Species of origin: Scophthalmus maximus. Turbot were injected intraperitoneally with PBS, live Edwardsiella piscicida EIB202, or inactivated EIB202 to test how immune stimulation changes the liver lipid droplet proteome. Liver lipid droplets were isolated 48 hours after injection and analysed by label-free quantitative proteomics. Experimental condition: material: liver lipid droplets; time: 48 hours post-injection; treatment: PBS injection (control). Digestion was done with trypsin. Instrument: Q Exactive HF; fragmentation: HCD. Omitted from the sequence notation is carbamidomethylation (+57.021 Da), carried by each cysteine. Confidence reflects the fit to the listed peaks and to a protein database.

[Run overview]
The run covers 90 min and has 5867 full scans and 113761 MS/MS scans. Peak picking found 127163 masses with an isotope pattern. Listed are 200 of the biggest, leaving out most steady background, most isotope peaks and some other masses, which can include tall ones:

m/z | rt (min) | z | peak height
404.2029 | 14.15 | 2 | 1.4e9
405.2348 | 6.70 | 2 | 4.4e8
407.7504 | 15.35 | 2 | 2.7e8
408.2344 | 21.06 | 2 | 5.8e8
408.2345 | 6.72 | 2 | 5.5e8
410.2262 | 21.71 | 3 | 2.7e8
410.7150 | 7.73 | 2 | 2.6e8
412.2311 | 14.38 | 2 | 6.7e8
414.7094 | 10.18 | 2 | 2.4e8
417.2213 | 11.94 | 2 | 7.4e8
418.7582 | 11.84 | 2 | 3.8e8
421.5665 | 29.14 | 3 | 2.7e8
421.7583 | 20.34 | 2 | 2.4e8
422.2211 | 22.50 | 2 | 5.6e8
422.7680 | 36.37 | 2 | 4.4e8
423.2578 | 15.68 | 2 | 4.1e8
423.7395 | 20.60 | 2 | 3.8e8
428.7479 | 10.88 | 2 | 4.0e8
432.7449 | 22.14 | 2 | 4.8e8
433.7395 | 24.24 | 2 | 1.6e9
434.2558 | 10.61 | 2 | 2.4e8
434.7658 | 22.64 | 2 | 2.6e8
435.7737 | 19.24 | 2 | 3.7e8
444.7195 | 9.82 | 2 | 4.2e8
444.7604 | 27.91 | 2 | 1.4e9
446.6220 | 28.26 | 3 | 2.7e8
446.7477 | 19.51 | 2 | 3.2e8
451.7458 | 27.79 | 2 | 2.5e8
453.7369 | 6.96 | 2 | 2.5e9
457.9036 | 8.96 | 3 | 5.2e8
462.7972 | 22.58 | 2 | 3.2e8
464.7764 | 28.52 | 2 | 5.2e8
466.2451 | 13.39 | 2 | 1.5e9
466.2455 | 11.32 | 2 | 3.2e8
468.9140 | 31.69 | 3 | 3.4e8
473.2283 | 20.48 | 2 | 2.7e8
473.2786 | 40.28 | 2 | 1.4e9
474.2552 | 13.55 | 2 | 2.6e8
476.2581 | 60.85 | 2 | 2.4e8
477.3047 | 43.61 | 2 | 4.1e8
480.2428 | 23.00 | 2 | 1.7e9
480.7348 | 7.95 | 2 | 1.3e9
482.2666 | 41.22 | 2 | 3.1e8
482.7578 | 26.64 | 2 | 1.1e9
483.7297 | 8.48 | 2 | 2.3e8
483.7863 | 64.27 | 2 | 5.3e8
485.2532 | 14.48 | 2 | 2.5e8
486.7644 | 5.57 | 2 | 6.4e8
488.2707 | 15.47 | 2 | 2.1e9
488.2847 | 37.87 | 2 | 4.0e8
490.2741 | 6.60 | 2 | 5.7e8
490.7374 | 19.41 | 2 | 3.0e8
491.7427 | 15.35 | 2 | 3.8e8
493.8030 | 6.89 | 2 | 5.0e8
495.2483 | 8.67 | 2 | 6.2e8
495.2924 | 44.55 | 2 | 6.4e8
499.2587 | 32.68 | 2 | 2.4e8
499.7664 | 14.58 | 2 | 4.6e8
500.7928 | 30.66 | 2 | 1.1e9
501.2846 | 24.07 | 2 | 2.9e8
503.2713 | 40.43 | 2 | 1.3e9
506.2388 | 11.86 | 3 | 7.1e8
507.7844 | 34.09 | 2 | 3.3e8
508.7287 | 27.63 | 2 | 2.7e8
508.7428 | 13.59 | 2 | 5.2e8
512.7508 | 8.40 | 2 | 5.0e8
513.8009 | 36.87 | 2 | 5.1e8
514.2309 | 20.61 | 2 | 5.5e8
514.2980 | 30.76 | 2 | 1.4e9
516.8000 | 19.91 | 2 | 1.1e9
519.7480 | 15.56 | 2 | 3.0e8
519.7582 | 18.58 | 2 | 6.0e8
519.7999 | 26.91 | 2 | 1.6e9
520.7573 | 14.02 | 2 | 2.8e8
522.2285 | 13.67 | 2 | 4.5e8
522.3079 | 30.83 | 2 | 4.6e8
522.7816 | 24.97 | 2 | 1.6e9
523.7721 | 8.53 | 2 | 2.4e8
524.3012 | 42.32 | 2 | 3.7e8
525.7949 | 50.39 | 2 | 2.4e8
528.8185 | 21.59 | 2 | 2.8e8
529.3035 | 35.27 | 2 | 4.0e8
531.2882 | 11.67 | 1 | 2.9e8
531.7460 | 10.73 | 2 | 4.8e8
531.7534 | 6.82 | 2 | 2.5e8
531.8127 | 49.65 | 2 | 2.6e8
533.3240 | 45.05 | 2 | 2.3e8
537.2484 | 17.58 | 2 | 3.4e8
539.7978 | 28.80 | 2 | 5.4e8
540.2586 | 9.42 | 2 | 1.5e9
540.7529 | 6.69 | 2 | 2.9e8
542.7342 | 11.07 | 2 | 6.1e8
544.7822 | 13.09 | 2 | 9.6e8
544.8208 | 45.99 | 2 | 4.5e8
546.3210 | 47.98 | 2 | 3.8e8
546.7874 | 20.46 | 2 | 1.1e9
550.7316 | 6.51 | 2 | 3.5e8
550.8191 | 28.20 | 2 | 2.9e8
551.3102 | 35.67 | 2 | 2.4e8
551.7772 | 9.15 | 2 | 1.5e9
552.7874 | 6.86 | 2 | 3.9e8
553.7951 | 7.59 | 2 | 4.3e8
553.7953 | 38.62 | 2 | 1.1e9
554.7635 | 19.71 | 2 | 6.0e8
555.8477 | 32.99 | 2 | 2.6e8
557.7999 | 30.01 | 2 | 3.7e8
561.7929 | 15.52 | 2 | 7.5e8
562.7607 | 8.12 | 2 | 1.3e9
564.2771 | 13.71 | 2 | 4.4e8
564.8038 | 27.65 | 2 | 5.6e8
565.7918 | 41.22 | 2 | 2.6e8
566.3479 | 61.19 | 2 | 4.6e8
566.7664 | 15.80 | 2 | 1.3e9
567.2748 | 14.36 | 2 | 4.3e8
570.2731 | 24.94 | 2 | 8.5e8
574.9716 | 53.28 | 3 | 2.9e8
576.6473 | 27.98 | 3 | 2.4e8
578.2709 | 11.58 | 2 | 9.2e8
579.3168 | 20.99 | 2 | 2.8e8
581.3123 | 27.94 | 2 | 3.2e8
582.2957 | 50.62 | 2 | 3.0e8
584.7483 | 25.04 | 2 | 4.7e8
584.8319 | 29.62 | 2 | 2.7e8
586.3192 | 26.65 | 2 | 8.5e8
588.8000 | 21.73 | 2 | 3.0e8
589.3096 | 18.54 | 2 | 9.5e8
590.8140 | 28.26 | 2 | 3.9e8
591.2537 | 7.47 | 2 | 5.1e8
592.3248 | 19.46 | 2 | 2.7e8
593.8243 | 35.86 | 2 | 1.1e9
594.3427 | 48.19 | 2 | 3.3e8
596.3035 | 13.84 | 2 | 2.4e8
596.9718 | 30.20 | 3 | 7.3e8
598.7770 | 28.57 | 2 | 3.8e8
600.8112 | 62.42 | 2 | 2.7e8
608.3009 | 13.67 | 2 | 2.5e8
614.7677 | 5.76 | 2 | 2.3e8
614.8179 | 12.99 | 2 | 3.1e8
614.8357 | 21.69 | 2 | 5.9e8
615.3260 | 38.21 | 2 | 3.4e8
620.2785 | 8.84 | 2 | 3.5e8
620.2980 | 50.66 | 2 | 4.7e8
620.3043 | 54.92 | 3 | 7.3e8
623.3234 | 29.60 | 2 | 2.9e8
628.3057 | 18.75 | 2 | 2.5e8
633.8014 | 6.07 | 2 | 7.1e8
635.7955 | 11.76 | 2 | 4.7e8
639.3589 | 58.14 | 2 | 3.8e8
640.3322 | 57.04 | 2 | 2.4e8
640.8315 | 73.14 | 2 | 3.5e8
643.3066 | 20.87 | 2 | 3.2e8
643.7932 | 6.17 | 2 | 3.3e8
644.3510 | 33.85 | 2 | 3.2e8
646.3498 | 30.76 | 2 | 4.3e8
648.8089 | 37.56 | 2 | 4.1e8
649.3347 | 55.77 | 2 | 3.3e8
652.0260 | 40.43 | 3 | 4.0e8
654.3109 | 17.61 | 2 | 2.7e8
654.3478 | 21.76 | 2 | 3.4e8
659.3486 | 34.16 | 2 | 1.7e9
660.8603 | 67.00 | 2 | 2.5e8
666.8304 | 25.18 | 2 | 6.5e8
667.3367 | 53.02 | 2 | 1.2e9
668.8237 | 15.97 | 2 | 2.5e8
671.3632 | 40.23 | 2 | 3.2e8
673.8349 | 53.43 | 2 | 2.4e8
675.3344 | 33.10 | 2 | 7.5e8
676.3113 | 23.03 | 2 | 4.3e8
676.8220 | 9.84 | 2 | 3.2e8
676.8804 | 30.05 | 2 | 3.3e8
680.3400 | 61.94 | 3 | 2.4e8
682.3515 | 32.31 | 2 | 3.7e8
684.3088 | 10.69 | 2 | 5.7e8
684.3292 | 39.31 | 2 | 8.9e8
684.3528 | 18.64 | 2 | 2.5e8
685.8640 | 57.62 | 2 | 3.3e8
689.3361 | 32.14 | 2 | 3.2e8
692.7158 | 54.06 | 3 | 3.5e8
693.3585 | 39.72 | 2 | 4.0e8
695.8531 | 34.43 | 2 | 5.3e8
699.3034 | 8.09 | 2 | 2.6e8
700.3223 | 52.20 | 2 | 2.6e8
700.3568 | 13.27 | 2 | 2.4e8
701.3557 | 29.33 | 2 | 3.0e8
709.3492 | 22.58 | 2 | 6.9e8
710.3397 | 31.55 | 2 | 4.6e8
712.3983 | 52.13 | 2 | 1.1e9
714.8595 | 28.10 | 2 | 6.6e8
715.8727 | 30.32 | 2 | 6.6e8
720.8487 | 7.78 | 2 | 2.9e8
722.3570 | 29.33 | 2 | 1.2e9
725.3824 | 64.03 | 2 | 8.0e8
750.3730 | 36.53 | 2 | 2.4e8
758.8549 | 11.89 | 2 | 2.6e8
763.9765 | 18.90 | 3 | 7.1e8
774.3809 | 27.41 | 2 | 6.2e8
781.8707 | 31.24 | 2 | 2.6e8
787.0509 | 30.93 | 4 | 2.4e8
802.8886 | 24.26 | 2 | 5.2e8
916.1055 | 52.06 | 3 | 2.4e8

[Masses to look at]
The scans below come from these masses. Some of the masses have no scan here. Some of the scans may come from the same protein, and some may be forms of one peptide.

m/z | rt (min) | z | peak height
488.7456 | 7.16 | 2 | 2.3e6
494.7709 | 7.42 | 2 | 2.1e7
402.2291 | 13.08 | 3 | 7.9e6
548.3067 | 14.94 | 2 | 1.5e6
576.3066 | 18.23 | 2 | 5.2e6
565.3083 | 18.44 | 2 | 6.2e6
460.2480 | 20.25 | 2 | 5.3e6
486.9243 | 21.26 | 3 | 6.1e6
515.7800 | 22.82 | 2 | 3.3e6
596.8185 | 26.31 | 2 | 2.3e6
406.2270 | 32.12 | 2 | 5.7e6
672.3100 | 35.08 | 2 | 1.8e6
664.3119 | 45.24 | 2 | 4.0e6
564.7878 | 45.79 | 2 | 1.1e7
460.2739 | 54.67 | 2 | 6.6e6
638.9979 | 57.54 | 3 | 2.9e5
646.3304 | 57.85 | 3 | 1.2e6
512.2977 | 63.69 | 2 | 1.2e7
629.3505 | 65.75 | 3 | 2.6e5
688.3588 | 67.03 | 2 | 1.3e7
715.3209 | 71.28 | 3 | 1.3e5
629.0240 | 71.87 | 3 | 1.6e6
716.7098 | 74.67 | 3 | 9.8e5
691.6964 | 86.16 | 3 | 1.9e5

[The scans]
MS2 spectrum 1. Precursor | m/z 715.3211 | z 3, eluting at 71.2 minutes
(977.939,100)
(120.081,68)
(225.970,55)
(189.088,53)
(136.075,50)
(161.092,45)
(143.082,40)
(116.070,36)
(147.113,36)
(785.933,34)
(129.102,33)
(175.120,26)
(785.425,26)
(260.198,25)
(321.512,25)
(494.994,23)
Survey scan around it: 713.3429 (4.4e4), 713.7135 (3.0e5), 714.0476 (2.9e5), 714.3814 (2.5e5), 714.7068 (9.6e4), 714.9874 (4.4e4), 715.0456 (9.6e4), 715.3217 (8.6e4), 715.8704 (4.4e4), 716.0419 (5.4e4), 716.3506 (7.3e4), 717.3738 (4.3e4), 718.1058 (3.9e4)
First choice: unidentified

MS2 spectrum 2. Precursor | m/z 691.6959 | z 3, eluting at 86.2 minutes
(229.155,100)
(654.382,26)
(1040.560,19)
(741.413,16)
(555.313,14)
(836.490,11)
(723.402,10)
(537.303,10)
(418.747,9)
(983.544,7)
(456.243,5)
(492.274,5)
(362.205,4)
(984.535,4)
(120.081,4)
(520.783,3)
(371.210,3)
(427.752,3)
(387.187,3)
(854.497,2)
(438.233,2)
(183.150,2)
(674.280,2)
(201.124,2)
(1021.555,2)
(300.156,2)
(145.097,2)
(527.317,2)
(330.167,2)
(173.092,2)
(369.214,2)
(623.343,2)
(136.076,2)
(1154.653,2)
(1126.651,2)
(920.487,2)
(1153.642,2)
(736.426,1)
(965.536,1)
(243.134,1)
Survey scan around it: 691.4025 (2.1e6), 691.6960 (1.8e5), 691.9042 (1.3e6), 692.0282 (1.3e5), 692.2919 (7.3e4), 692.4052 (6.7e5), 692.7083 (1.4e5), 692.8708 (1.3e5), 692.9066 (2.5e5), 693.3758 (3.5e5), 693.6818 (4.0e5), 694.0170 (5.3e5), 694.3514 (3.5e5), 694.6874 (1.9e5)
First choice: TAENLHCLLGDLLTDFLK
How sure: 60%
Lower-ranked matches: none of these, 40%
Source protein: Rab3 GTPase-activating protein catalytic subunit (rab3gap1, A0A8D3B931), if the peptide is right
Matched peaks: {"120.081": "immonium F", "1021.555": "y9", "145.097": "a2", "173.092": "b2", "623.343": "y5", "736.426": "y6"}

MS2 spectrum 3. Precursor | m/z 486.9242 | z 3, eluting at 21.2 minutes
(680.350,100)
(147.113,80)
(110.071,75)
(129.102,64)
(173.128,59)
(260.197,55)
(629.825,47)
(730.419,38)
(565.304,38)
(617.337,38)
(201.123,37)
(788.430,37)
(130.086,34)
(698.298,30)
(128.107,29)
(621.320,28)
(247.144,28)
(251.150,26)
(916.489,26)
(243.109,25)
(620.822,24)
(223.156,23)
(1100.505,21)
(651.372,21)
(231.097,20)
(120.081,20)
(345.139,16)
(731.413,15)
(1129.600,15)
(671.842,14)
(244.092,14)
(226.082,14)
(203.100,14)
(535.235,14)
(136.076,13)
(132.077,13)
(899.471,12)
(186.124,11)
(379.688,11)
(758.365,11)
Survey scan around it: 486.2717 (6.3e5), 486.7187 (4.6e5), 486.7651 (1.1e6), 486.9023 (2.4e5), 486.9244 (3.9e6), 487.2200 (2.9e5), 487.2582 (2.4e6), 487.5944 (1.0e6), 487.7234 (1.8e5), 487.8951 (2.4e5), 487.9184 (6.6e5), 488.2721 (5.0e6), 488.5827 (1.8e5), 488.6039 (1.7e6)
First choice: VTENVQHYVELK
How sure: 99%
Source protein: Alpha-1,3/1,6-mannosyltransferase ALG2 (SMAX5B_011766, A0A2U9AYG8)
Matched peaks: {"680.350": "y11^2", "147.113": "y1", "110.071": "immonium H", "129.102": "y1-H2O", "173.128": "a2", "260.197": "y2", "629.825": "y10^2", "565.304": "y9^2", "201.123": "b2", "788.430": "y6", "130.086": "y1-NH3", "621.320": "y10-H2O^2 isotope", "916.489": "y7", "620.822": "y10-H2O^2", "651.372": "y5", "231.097": "int. TE", "345.139": "int. TEN", "1129.600": "y9", "671.842": "y11-NH3^2", "244.092": "int. EN", "226.082": "int. EN-H2O", "136.076": "immonium Y"}

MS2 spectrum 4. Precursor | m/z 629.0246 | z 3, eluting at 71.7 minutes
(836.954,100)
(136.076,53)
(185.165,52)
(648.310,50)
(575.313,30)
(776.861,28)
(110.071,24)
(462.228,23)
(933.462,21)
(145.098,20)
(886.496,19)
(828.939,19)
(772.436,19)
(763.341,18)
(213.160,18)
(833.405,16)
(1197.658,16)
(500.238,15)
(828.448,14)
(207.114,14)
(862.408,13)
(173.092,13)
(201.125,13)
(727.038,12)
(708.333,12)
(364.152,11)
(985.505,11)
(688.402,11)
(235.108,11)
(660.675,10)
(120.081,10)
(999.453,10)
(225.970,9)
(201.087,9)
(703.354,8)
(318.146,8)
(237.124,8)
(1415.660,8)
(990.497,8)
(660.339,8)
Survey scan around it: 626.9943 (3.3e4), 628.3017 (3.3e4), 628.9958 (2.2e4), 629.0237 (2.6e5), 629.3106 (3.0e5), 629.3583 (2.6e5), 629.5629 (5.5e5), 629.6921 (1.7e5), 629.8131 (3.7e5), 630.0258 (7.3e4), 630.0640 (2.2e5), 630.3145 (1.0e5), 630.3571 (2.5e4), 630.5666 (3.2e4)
First choice: LVELRPFINDLLTEGR
How sure: 90%
Source protein: Importin N-terminal domain-containing protein (A0A8D3BRR0)
Matched peaks: {"836.954": "y14^2", "185.165": "a2", "575.313": "y5", "462.228": "y4", "886.496": "y15^2", "772.436": "y13^2", "213.160": "b2", "1197.658": "b10", "828.448": "y14-NH3^2", "688.402": "y6", "120.081": "immonium F"}

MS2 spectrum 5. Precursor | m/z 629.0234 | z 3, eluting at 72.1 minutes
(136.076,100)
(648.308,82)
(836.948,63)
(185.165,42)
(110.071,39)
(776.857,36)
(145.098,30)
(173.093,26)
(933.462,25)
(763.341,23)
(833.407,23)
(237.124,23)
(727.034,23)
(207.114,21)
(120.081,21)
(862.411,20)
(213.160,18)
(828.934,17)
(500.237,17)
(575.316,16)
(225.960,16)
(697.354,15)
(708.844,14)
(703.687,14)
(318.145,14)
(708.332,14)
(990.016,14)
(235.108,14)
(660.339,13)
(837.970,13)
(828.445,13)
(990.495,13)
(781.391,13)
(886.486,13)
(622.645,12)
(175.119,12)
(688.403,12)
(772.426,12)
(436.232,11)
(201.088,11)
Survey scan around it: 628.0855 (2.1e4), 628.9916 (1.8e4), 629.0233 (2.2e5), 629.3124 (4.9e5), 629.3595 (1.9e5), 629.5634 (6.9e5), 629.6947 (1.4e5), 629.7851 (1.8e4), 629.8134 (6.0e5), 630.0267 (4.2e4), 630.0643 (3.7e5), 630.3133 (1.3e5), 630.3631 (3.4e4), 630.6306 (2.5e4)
The same precursor as scan 4 and at about the same time. The peaks in common include scan 4's b2, y5, y6, y13^2, y14^2 and y15^2.
First choice: LVELRPFINDLLTEGR
How sure: 90%
Source protein: Importin N-terminal domain-containing protein (A0A8D3BRR0)
Matched peaks: {"836.948": "y14^2", "185.165": "a2", "120.081": "immonium F", "213.160": "b2", "575.316": "y5", "828.445": "y14-NH3^2", "886.486": "y15^2", "175.119": "y1", "688.403": "y6", "772.426": "y13^2"}

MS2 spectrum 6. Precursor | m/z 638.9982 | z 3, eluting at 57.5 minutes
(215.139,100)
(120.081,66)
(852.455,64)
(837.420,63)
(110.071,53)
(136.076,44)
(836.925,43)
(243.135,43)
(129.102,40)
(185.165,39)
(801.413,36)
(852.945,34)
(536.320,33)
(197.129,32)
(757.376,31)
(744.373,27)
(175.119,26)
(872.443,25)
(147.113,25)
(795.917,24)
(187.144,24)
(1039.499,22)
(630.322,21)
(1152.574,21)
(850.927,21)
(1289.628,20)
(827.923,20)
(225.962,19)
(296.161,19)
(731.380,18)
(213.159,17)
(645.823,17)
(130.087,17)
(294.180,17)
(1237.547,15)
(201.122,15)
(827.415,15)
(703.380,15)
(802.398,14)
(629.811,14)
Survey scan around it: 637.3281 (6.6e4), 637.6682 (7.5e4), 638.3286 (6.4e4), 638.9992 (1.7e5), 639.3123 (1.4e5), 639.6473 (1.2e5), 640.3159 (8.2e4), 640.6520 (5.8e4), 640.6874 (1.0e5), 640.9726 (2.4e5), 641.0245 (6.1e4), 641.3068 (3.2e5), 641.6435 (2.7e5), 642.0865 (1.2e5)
First choice: ELAAQIHLEDCVTFLR
How sure: 90%
Source protein: Alpha-1,3/1,6-mannosyltransferase ALG2 (SMAX5B_011766, A0A2U9AYG8)
Matched peaks: {"215.139": "a2", "120.081": "immonium F", "837.420": "y14^2 isotope", "110.071": "immonium H", "836.925": "y14^2", "243.135": "b2", "801.413": "y13^2", "536.320": "y4", "757.376": "y12-NH3^2", "175.119": "y1", "1039.499": "y8", "1152.574": "y9", "1289.628": "y10", "827.923": "y14-H2O^2", "296.161": "b3-H2O", "201.122": "int. VT"}

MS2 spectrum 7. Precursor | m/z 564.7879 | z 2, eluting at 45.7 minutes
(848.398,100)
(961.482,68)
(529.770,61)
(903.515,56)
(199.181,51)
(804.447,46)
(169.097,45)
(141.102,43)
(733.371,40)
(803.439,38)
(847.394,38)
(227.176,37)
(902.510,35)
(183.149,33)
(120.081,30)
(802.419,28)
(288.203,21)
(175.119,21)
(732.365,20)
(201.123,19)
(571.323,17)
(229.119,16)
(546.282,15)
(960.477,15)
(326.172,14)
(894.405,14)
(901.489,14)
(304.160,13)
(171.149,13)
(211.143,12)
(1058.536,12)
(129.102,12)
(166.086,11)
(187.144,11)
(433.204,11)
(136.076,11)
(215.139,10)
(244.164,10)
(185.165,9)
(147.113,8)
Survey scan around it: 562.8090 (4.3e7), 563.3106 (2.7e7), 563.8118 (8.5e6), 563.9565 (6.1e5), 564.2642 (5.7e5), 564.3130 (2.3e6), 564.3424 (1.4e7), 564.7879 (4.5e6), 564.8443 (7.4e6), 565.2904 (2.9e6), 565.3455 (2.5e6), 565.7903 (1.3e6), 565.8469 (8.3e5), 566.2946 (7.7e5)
First choice: APIDWLEER
How sure: 99%
Source protein: Alpha-1,3/1,6-mannosyltransferase ALG2 (SMAX5B_011766, A0A2U9AYG8)
Matched peaks: {"169.097": "b2", "141.102": "a2", "847.394": "y6", "175.119": "y1", "732.365": "y5", "546.282": "y4", "960.477": "y7", "326.172": "int. PID", "304.160": "y2", "433.204": "y3"}

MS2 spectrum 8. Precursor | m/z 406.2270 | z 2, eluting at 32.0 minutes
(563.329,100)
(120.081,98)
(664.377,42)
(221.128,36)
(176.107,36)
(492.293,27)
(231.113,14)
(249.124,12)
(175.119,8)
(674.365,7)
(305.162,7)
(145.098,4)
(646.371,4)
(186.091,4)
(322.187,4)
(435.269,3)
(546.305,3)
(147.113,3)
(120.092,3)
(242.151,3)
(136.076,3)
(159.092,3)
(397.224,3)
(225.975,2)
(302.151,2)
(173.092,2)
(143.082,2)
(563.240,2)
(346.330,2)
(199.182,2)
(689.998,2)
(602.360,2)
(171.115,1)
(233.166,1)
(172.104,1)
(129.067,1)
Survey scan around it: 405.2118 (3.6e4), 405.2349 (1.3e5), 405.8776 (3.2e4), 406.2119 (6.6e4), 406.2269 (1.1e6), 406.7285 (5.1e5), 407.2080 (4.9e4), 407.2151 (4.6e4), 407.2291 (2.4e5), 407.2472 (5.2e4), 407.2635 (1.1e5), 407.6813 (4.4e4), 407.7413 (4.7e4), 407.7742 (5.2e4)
First choice: FTAGIFR
How sure: 99%
Source protein: Alpha-1,3/1,6-mannosyltransferase ALG2 (SMAX5B_011766, A0A2U9AYG8)
Matched peaks: {"563.329": "y5", "120.081": "immonium F", "664.377": "y6", "221.128": "a2", "492.293": "y4", "231.113": "b2-H2O", "249.124": "b2", "175.119": "y1", "305.162": "y2-NH3", "145.098": "int. TA-CO", "646.371": "y6-H2O", "322.187": "y2", "435.269": "y3", "546.305": "y5-NH3", "242.151": "int. AGI", "397.224": "p-H2O^2", "302.151": "b3-H2O", "173.092": "int. TA", "171.115": "int. GI", "129.067": "int. AG"}

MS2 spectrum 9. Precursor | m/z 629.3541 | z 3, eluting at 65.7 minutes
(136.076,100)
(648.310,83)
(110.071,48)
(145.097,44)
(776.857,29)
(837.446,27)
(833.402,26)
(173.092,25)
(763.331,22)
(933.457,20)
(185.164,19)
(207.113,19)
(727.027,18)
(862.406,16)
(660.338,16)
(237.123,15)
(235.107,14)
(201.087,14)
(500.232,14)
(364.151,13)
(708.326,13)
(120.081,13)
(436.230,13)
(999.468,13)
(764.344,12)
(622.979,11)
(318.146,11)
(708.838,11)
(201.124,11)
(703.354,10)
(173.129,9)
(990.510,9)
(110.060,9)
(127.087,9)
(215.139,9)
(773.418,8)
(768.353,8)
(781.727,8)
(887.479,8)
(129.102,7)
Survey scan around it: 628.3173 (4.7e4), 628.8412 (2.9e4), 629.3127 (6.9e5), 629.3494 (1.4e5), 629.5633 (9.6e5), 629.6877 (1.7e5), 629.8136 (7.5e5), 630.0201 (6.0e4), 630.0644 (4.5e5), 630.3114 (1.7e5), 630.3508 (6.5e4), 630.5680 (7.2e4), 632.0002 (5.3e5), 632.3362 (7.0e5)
First choice: LVELRPFIN[Deamidated]DLLTEGR
How sure: 40%
Lower-ranked matches: VLAVM[Oxidation]RSPTQGNVSVRR, 15%; none of these, 45%
Source protein: Importin N-terminal domain-containing protein (A0A8D3BRR0), if the peptide is right
Matched peaks, assuming the first: {"837.446": "y14^2", "185.164": "a2", "120.081": "immonium F"}

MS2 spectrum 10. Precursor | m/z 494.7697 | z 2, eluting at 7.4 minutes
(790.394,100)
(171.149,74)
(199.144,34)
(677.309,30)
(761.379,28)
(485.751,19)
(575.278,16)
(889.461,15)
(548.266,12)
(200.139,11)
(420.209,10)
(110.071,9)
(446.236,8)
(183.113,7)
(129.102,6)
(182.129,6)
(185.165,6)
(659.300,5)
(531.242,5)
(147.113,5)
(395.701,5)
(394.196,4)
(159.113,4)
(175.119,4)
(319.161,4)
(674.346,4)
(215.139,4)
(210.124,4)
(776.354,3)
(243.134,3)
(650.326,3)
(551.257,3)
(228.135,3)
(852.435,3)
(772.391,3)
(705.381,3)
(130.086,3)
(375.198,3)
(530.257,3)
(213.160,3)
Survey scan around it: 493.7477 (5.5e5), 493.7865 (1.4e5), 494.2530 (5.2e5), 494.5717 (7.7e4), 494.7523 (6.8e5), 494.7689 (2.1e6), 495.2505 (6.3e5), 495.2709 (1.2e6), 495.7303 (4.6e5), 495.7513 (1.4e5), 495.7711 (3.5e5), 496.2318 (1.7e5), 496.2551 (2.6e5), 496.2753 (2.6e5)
First choice: VVIEQTGDK
How sure: 99%
Source protein: Fatty acid-binding protein, intestinal (F2P81_010230, A0A6A4SQA4)
Matched peaks: {"790.394": "y7", "171.149": "a2", "199.144": "b2", "677.309": "y6", "889.461": "y8", "548.266": "y5", "420.209": "y4", "129.102": "y1-H2O", "185.165": "int. VI-CO", "659.300": "y6-H2O", "531.242": "y5-NH3", "147.113": "y1", "395.701": "y7^2", "319.161": "y3", "215.139": "int. IE-CO", "243.134": "int. IE", "130.086": "y1-NH3", "530.257": "y5-H2O", "213.160": "int. VI"}

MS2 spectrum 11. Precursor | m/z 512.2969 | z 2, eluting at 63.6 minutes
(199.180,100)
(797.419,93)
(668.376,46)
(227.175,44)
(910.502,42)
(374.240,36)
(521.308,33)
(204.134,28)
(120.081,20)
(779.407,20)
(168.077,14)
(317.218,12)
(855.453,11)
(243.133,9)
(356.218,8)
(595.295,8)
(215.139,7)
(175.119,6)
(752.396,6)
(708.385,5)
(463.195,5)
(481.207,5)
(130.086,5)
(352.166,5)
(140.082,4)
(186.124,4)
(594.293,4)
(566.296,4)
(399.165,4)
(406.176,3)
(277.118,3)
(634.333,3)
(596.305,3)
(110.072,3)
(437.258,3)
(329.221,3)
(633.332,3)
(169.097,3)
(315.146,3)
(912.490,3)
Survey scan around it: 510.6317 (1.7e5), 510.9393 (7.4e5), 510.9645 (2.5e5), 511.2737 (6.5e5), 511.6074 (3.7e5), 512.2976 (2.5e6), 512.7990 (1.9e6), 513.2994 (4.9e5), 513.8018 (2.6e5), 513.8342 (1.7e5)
First choice: no confident match

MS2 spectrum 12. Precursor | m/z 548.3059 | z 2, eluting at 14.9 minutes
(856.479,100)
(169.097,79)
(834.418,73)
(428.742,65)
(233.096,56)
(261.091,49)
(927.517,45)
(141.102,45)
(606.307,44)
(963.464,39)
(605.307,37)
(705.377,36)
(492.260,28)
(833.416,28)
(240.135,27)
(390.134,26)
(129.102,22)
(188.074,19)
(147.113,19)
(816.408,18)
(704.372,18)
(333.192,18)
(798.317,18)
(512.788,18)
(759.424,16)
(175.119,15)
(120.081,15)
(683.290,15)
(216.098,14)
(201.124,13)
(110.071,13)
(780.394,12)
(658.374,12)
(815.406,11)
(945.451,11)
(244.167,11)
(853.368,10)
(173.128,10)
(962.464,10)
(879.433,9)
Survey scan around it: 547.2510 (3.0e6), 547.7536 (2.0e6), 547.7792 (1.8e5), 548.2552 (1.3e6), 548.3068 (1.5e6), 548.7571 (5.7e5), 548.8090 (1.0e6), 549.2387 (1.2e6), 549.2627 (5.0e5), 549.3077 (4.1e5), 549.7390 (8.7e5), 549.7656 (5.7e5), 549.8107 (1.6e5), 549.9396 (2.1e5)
First choice: APAPTVEVSPK
How sure: 99%
Source protein: LIM zinc-binding domain-containing protein (F2P81_012808, A0A6A4ST23)
Matched peaks: {"856.479": "y8", "169.097": "b2", "428.742": "y8^2", "927.517": "y9", "141.102": "a2", "240.135": "b3", "129.102": "y1-H2O", "147.113": "y1", "512.788": "y10^2", "759.424": "y7", "658.374": "y6", "244.167": "y2"}
Probable co-eluting peptide: MEEVGSQWK/2 at m/z 547.25, with b2 261.091, y2 333.192, b3 390.134, y5 605.307, y6 704.372, y7 833.416, y8 962.464

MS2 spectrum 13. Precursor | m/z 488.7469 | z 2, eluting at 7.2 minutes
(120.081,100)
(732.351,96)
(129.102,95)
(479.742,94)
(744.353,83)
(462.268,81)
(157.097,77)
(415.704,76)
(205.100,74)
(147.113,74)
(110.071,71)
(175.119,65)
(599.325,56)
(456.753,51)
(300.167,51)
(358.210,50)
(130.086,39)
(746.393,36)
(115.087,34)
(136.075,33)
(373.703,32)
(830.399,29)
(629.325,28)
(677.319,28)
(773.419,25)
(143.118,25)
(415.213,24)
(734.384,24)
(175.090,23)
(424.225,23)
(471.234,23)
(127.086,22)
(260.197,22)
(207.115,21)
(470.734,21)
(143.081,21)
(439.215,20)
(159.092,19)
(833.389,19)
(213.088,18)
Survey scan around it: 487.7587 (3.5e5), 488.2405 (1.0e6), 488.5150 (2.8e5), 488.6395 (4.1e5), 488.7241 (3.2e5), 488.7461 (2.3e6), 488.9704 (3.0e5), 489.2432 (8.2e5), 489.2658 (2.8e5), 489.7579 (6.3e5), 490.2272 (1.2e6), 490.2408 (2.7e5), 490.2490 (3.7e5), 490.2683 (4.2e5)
First choice: ETFHSLSR
How sure: 90%
Source protein: Alpha-1,3/1,6-mannosyltransferase ALG2 (SMAX5B_011766, A0A2U9AYG8)
Matched peaks: {"120.081": "immonium F", "479.742": "p-H2O^2", "462.268": "y4", "110.071": "immonium H", "175.119": "y1", "599.325": "y5", "300.167": "y5^2", "358.210": "y3-NH3", "746.393": "y6", "373.703": "y6^2", "424.225": "y7^2", "213.088": "b2-H2O"}

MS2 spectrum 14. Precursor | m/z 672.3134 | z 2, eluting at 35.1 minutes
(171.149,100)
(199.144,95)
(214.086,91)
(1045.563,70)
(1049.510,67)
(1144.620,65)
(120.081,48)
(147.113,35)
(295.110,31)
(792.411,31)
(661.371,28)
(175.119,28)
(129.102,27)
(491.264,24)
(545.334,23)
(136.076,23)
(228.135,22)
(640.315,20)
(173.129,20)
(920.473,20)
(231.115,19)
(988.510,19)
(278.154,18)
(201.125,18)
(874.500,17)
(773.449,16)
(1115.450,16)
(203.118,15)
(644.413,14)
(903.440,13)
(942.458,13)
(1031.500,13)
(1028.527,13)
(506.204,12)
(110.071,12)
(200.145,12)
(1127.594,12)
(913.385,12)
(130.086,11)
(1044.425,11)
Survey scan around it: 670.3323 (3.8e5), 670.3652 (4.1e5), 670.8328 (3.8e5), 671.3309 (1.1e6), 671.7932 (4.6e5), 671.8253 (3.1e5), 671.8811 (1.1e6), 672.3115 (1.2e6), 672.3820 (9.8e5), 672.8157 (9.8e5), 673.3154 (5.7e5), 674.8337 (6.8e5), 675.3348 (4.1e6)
First choice: FM[Oxidation]EQMGINVMK
How sure: 99%
Source protein: Fatty acid-binding protein, intestinal (F2P81_010230, A0A6A4SQA4)
Matched peaks: {"1049.510": "y9", "120.081": "immonium F", "147.113": "y1", "295.110": "b2", "792.411": "y7", "661.371": "y6", "129.102": "y1-H2O", "491.264": "y4", "640.315": "p-CH4SO^2", "920.473": "y8", "231.115": "b2-CH4SO", "278.154": "y2", "903.440": "y8-NH3", "1031.500": "y9-H2O", "130.086": "y1-NH3"}

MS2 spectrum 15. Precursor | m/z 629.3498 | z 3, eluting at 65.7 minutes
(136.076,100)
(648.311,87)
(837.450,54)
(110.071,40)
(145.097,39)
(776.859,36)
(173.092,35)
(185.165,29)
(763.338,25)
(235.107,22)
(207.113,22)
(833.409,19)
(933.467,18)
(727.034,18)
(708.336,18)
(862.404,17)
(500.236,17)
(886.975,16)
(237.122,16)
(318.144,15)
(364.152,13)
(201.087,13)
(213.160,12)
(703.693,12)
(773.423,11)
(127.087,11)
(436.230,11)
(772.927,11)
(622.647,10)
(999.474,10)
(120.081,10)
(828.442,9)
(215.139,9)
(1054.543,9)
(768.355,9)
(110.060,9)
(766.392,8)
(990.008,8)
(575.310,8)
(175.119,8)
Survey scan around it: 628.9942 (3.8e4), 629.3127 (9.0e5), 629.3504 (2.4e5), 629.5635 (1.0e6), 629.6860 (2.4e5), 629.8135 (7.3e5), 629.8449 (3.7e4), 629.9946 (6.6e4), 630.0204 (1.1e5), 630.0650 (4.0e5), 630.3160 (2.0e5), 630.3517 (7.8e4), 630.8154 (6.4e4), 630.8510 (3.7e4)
Compared with scan 4, this peptide measures about 0.98 Da heavier. The peaks in common include that scan's b2 and y5. Shifted by that mass, divided by the ion's charge: that scan's y13^2 to 772.927, y14^2 to 837.450, y15^2 to 886.975.
First choice: LVELRPFIN[Deamidated]DLLTEGR
How sure: 55%
Lower-ranked matches: none of these, 45%
Source protein: Importin N-terminal domain-containing protein (A0A8D3BRR0), if the peptide is right
Matched peaks: {"837.450": "y14^2", "185.165": "a2", "886.975": "y15^2", "213.160": "b2", "773.423": "y13^2 isotope", "772.927": "y13^2", "120.081": "immonium F", "828.442": "y14-H2O^2", "575.310": "y5", "175.119": "y1"}

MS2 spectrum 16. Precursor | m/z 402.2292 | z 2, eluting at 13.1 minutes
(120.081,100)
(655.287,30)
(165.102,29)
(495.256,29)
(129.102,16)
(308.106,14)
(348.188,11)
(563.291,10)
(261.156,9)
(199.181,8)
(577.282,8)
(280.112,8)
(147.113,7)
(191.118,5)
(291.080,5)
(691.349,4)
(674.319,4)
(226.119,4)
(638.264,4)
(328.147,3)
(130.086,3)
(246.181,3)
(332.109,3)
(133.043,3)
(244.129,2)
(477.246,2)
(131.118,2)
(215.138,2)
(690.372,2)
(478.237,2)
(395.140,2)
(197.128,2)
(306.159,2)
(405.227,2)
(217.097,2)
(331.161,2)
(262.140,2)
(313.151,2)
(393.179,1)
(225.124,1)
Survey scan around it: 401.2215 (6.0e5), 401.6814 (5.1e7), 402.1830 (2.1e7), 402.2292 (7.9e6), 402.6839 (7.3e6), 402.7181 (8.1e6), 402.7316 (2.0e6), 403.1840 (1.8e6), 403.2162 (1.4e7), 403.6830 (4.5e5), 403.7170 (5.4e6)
First choice: not identified

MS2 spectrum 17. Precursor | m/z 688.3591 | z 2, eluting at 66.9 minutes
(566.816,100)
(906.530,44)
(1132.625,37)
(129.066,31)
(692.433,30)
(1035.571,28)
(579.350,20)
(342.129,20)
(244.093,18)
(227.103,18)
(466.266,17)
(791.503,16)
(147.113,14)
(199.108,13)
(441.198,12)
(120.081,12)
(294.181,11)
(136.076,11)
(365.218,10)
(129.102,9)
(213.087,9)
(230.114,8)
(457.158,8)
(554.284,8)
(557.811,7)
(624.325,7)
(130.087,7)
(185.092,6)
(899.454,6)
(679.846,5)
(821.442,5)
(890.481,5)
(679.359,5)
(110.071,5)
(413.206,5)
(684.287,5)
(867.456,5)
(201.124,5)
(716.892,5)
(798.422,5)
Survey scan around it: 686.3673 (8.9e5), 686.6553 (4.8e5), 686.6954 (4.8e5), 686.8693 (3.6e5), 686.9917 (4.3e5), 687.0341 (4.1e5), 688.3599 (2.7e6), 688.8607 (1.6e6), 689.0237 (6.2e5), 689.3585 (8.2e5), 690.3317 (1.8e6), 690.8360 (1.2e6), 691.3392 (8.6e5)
First choice: GADPEDVILTAFK
How sure: 99%
Source protein: Myosin light chain 11 (MYL11, A0A8D3C6K3)
Matched peaks: {"566.816": "y10^2", "906.530": "y8", "1132.625": "y10", "129.066": "b2", "692.433": "y6", "1035.571": "y9", "579.350": "y5", "342.129": "int. DPE", "244.093": "b3", "227.103": "int. PE", "466.266": "y4", "791.503": "y7", "147.113": "y1", "199.108": "int. PE-CO", "441.198": "int. PEDV", "120.081": "immonium F", "294.181": "y2", "365.218": "y3", "129.102": "y1-H2O", "213.087": "int. DP", "457.158": "int. DPED", "554.284": "int. PEDVI", "557.811": "y10-H2O^2", "624.325": "y11^2", "130.087": "y1-NH3", "185.092": "int. DP-CO", "679.846": "p-NH3^2", "679.359": "p-H2O^2", "684.287": "b7"}

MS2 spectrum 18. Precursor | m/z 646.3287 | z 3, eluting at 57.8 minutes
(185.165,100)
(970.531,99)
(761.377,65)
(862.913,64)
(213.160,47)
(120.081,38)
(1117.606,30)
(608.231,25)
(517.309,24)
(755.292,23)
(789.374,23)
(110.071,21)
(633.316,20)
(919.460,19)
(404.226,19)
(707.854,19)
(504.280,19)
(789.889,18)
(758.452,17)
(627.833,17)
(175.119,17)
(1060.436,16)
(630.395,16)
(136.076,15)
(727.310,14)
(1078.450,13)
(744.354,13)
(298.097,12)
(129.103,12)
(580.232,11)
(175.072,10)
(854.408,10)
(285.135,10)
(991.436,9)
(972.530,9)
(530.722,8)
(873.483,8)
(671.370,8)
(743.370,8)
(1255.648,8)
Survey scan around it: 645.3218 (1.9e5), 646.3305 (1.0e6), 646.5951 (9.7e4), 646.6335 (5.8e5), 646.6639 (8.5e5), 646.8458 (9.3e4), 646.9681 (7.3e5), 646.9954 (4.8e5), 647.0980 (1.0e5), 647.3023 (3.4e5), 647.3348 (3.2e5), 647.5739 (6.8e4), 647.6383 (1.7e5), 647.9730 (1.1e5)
First choice: VLFYCHFPDQLLTQR
How sure: 99%
Source protein: Alpha-1,3/1,6-mannosyltransferase ALG2 (SMAX5B_011766, A0A2U9AYG8)
Matched peaks: {"185.165": "a2", "970.531": "y8", "862.913": "y13^2", "213.160": "b2", "120.081": "immonium F", "1117.606": "y9", "608.231": "int. FYCH", "517.309": "y4", "789.374": "y12^2", "110.071": "immonium H", "919.460": "y14^2", "404.226": "y3", "707.854": "y11^2", "758.452": "y6", "627.833": "y10^2", "175.119": "y1", "630.395": "y5", "136.076": "immonium Y", "298.097": "int. CH", "854.408": "y13-NH3^2", "285.135": "int. HF", "873.483": "y7"}

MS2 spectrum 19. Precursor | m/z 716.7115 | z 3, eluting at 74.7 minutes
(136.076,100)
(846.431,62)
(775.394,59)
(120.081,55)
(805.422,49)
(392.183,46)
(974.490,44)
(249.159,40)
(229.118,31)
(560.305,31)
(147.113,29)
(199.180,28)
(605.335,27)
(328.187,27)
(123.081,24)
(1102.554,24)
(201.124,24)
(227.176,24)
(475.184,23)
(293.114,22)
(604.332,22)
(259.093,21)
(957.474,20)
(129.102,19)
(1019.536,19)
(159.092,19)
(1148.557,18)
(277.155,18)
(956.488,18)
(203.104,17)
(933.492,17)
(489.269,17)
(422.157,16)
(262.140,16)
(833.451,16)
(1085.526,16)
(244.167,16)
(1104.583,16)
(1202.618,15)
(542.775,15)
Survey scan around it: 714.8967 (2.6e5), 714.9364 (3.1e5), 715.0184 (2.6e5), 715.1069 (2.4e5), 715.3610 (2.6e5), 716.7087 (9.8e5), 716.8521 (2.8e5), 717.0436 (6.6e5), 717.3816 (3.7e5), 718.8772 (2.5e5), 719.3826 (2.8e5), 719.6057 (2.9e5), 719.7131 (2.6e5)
First choice: YLDIVLDTLQQASQAQVDK
How sure: 99%
Source protein: Importin N-terminal domain-containing protein (A0A8D3BRR0)
Matched peaks: {"136.076": "immonium Y", "846.431": "y8", "775.394": "y7", "392.183": "b3", "974.490": "y9", "249.159": "a2", "229.118": "int. LD", "560.305": "y5", "147.113": "y1", "328.187": "int. DIV", "1102.554": "y10", "201.124": "int. LD-CO", "604.332": "b5", "129.102": "y1-H2O", "277.155": "b2", "956.488": "y9-H2O", "933.492": "b8", "489.269": "y4", "262.140": "y2", "1085.526": "y10-NH3", "542.775": "y10-H2O^2"}

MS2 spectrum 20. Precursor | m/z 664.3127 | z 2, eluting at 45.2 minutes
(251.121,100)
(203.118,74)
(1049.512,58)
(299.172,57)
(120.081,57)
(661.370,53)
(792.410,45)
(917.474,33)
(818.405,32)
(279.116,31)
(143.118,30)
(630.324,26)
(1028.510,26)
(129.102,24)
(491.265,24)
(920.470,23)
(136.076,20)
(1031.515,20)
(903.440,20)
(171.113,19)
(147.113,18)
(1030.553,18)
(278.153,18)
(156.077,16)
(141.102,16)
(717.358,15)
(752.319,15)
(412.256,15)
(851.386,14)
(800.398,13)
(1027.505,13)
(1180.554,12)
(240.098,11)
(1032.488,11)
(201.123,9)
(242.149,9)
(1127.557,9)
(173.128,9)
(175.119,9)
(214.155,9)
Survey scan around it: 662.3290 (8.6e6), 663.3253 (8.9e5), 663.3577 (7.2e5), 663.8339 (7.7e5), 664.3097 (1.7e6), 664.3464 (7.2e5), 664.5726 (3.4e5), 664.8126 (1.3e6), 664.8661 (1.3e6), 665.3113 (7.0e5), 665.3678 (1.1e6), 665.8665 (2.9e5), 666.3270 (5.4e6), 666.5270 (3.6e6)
Compared with scan 14, this peptide measures about 16.00 Da lighter. Shared peaks include that scan's y1, y2, y4, y6, y7, y8 and y9. Shifted by that mass: scan 14's b2 to 279.116.
First choice: FMEQMGINVMK
How sure: 99%
Source protein: Fatty acid-binding protein, intestinal (F2P81_010230, A0A6A4SQA4)
Matched peaks: {"251.121": "a2", "1049.512": "y9", "120.081": "immonium F", "661.370": "y6", "792.410": "y7", "279.116": "b2", "143.118": "int. GI-CO", "129.102": "y1-H2O", "491.265": "y4", "920.470": "y8", "903.440": "y8-NH3", "171.113": "int. GI", "147.113": "y1", "278.153": "y2", "1180.554": "y10", "1032.488": "y9-NH3"}

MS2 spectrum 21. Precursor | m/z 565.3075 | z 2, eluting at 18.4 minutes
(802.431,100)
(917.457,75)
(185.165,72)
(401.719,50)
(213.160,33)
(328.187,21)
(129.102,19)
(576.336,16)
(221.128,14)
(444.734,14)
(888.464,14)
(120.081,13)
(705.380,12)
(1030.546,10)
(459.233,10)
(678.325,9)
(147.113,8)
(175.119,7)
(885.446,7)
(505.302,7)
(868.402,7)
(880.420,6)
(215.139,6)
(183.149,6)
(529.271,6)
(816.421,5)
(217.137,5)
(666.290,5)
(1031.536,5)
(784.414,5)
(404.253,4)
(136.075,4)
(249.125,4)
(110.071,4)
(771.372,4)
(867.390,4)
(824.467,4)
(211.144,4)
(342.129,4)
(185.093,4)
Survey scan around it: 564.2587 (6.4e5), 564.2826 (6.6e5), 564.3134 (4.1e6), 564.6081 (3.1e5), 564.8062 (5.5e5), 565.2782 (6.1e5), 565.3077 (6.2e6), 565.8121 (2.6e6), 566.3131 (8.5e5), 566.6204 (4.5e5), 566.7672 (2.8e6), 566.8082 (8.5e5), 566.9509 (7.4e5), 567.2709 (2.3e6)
First choice: VLDPEATGSIK
How sure: 99%
Source protein: Myosin light chain 11 (MYL11, A0A8D3C6K3)
Matched peaks: {"802.431": "y8", "917.457": "y9", "185.165": "a2", "401.719": "y8^2", "213.160": "b2", "328.187": "b3", "129.102": "y1-H2O", "576.336": "y6", "705.380": "y7", "1030.546": "y10", "459.233": "y9^2", "147.113": "y1", "505.302": "y5", "784.414": "y8-H2O", "404.253": "y4", "342.129": "int. DPE"}

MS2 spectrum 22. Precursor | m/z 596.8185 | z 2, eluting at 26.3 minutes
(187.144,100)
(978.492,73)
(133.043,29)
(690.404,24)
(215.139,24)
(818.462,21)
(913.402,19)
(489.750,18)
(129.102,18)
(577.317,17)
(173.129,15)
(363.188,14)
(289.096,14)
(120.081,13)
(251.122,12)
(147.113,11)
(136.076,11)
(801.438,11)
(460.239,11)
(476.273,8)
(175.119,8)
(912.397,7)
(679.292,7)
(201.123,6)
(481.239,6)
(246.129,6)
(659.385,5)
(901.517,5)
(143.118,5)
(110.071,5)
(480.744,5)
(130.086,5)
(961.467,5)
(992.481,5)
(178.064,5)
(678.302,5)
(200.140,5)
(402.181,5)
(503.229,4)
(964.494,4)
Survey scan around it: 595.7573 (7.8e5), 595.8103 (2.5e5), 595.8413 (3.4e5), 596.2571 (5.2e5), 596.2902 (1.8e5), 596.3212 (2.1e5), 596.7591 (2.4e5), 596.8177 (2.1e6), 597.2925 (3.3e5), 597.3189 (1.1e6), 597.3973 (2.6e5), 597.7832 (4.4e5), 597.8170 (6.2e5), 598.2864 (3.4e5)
First choice: TLCQLTLSEK
How sure: 99%
Source protein: Transmembrane 9 superfamily member (F2P81_019333, A0A6A4RZD4)
Matched peaks: {"187.144": "a2", "978.492": "y8", "133.043": "immonium C(cam)", "690.404": "y6", "215.139": "b2", "818.462": "y7", "489.750": "y8^2", "129.102": "y1-H2O", "577.317": "y5", "173.129": "int. LS-CO", "363.188": "y3", "289.096": "int. CQ", "147.113": "y1", "801.438": "y7-NH3", "476.273": "y4", "201.123": "int. LS", "481.239": "y8-NH3^2", "480.744": "y8-H2O^2", "130.086": "y1-NH3", "961.467": "y8-NH3", "402.181": "int. LCQ", "503.229": "b4"}

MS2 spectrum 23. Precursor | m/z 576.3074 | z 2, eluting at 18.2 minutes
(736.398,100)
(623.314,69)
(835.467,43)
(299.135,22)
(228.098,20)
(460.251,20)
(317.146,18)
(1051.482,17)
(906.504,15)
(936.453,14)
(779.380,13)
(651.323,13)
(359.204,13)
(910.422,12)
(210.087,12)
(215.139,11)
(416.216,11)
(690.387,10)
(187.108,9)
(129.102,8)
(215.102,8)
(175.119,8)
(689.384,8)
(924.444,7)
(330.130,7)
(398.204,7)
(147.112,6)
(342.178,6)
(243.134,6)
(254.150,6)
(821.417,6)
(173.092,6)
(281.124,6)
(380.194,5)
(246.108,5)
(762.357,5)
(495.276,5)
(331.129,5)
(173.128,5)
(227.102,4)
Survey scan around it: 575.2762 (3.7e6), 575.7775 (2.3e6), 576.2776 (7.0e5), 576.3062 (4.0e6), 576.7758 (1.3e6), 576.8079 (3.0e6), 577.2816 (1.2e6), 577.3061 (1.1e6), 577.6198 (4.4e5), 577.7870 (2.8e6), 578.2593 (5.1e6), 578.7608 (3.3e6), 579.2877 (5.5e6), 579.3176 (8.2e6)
First choice: GSTAVLYTPSR
How sure: 99%
Source protein: Alpha-1,3/1,6-mannosyltransferase ALG2 (SMAX5B_011766, A0A2U9AYG8)
Matched peaks: {"736.398": "y6", "623.314": "y5", "835.467": "y7", "299.135": "b4-H2O", "228.098": "b3-H2O", "460.251": "y4", "317.146": "b4", "906.504": "y8", "359.204": "y3", "416.216": "b5", "175.119": "y1", "398.204": "b5-H2O", "342.178": "y3-NH3", "173.092": "int. TA", "246.108": "b3", "495.276": "y9-H2O^2"}

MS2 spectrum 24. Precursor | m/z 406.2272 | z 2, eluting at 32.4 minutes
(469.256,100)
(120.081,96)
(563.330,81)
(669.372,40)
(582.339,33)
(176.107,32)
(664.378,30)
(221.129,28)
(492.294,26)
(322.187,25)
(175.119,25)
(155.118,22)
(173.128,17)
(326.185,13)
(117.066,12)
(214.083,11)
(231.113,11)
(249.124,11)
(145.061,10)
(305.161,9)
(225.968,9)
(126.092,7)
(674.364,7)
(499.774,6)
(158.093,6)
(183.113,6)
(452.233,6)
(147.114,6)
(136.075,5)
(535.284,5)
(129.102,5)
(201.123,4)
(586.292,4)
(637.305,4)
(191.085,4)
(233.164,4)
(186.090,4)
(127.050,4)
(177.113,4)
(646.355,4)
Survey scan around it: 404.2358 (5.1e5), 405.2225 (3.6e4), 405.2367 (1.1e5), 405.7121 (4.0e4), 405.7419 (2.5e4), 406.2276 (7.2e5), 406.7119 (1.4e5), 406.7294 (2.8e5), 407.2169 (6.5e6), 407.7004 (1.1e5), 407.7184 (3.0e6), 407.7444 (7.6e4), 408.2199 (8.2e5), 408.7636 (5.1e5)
Same precursor as scan 8 and at about the same time. Shared peaks include that scan's b2, y1, y2, y4, y5 and y6.
First choice: FTAGIFR
How sure: 95%
Source protein: Alpha-1,3/1,6-mannosyltransferase ALG2 (SMAX5B_011766, A0A2U9AYG8)
Matched peaks: {"120.081": "immonium F", "563.330": "y5", "664.378": "y6", "221.129": "a2", "492.294": "y4", "322.187": "y2", "175.119": "y1", "231.113": "b2-H2O", "249.124": "b2", "305.161": "y2-NH3", "158.093": "y1-NH3"}

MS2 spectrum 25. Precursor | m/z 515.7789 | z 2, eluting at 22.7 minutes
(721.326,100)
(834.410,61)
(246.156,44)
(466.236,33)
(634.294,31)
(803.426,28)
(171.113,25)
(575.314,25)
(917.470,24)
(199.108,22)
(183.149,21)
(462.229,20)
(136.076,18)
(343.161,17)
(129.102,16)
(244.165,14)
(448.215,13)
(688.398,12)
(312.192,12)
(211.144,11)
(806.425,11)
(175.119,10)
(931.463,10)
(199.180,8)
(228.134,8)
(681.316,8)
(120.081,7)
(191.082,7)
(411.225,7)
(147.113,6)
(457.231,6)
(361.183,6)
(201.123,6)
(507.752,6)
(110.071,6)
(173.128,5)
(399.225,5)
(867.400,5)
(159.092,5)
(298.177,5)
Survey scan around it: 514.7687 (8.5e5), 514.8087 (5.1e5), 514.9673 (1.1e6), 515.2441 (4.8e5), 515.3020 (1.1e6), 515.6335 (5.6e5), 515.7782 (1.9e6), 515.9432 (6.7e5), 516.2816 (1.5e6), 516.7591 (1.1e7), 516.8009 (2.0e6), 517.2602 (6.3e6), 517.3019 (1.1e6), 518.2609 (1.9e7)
Relative to scan 5, this peptide measures about 854.51 Da lighter. Recurring here: that scan's y1, y5 and y6.
First choice: INDLLTEGR
How sure: 99%
Source protein: Importin N-terminal domain-containing protein (A0A8D3BRR0)
Matched peaks: {"803.426": "y7", "575.314": "y5", "917.470": "y8", "462.229": "y4", "343.161": "b3", "688.398": "y6", "175.119": "y1", "228.134": "b2", "361.183": "y3"}

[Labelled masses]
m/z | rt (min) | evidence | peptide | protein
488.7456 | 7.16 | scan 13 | ETFHSLSR | Alpha-1,3/1,6-mannosyltransferase ALG2 (A0A2U9AYG8)
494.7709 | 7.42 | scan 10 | VVIEQTGDK | Fatty acid-binding protein, intestinal (A0A6A4SQA4)
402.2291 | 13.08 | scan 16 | not assigned | -
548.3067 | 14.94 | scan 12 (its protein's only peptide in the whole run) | APAPTVEVSPK | LIM zinc-binding domain-containing protein (A0A6A4ST23) (rests on one peptide)
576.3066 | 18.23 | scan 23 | GSTAVLYTPSR | Alpha-1,3/1,6-mannosyltransferase ALG2 (A0A2U9AYG8)
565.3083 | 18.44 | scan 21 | VLDPEATGSIK | MYL11
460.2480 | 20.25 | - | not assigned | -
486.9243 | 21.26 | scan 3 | VTENVQHYVELK | Alpha-1,3/1,6-mannosyltransferase ALG2 (A0A2U9AYG8)
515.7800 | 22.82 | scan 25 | INDLLTEGR | Importin N-terminal domain-containing protein (A0A8D3BRR0)
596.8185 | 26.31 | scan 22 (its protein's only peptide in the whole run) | TLCQLTLSEK | Transmembrane 9 superfamily member (A0A6A4RZD4) (rests on one peptide)
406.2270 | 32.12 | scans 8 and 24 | FTAGIFR | Alpha-1,3/1,6-mannosyltransferase ALG2 (A0A2U9AYG8)
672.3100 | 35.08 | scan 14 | FM[Oxidation]EQMGINVMK | Fatty acid-binding protein, intestinal (A0A6A4SQA4)
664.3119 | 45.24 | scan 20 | FMEQMGINVMK | Fatty acid-binding protein, intestinal (A0A6A4SQA4)
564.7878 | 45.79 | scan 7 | APIDWLEER | Alpha-1,3/1,6-mannosyltransferase ALG2 (A0A2U9AYG8)
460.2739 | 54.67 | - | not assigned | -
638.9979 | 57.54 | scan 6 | ELAAQIHLEDCVTFLR | Alpha-1,3/1,6-mannosyltransferase ALG2 (A0A2U9AYG8)
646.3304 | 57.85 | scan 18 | VLFYCHFPDQLLTQR | Alpha-1,3/1,6-mannosyltransferase ALG2 (A0A2U9AYG8)
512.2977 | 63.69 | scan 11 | not assigned | -
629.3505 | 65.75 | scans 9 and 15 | LVELRPFIN[Deamidated]DLLTEGR (uncertain) | Importin N-terminal domain-containing protein (A0A8D3BRR0), if the peptide is right
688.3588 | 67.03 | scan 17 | GADPEDVILTAFK | MYL11
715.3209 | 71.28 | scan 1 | not assigned | -
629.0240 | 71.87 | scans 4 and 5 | LVELRPFINDLLTEGR | Importin N-terminal domain-containing protein (A0A8D3BRR0)
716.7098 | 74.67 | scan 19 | YLDIVLDTLQQASQAQVDK | Importin N-terminal domain-containing protein (A0A8D3BRR0)
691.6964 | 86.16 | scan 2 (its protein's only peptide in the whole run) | TAENLHCLLGDLLTDFLK (uncertain) | rab3gap1, if the peptide is right (rests on one peptide)

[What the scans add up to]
- Scans 3, 6, 7, 8, 13, 18, 23 and 24: 7 peptides of Alpha-1,3/1,6-mannosyltransferase ALG2 (SMAX5B_011766, A0A2U9AYG8). These scans cover residues 121-135, 145-153, 167-181, 264-291 and 304-314 of its 713 residues.
- Scans 4, 5, 19 and 25: 3 peptides of Importin N-terminal domain-containing protein (A0A8D3BRR0). These scans cover residues 731-749 and 836-851 of its 894 residues. Scans 9 and 15 may belong here too.
- Scans 10, 14 and 20: 2 peptides of Fatty acid-binding protein, intestinal (F2P81_010230, A0A6A4SQA4). These scans cover residues 635-645 and 656-664 of its 749 residues.
- Scans 17 and 21: 2 peptides of Myosin light chain 11 (MYL11, A0A8D3C6K3). These scans cover residues 176-199 of its 251 residues.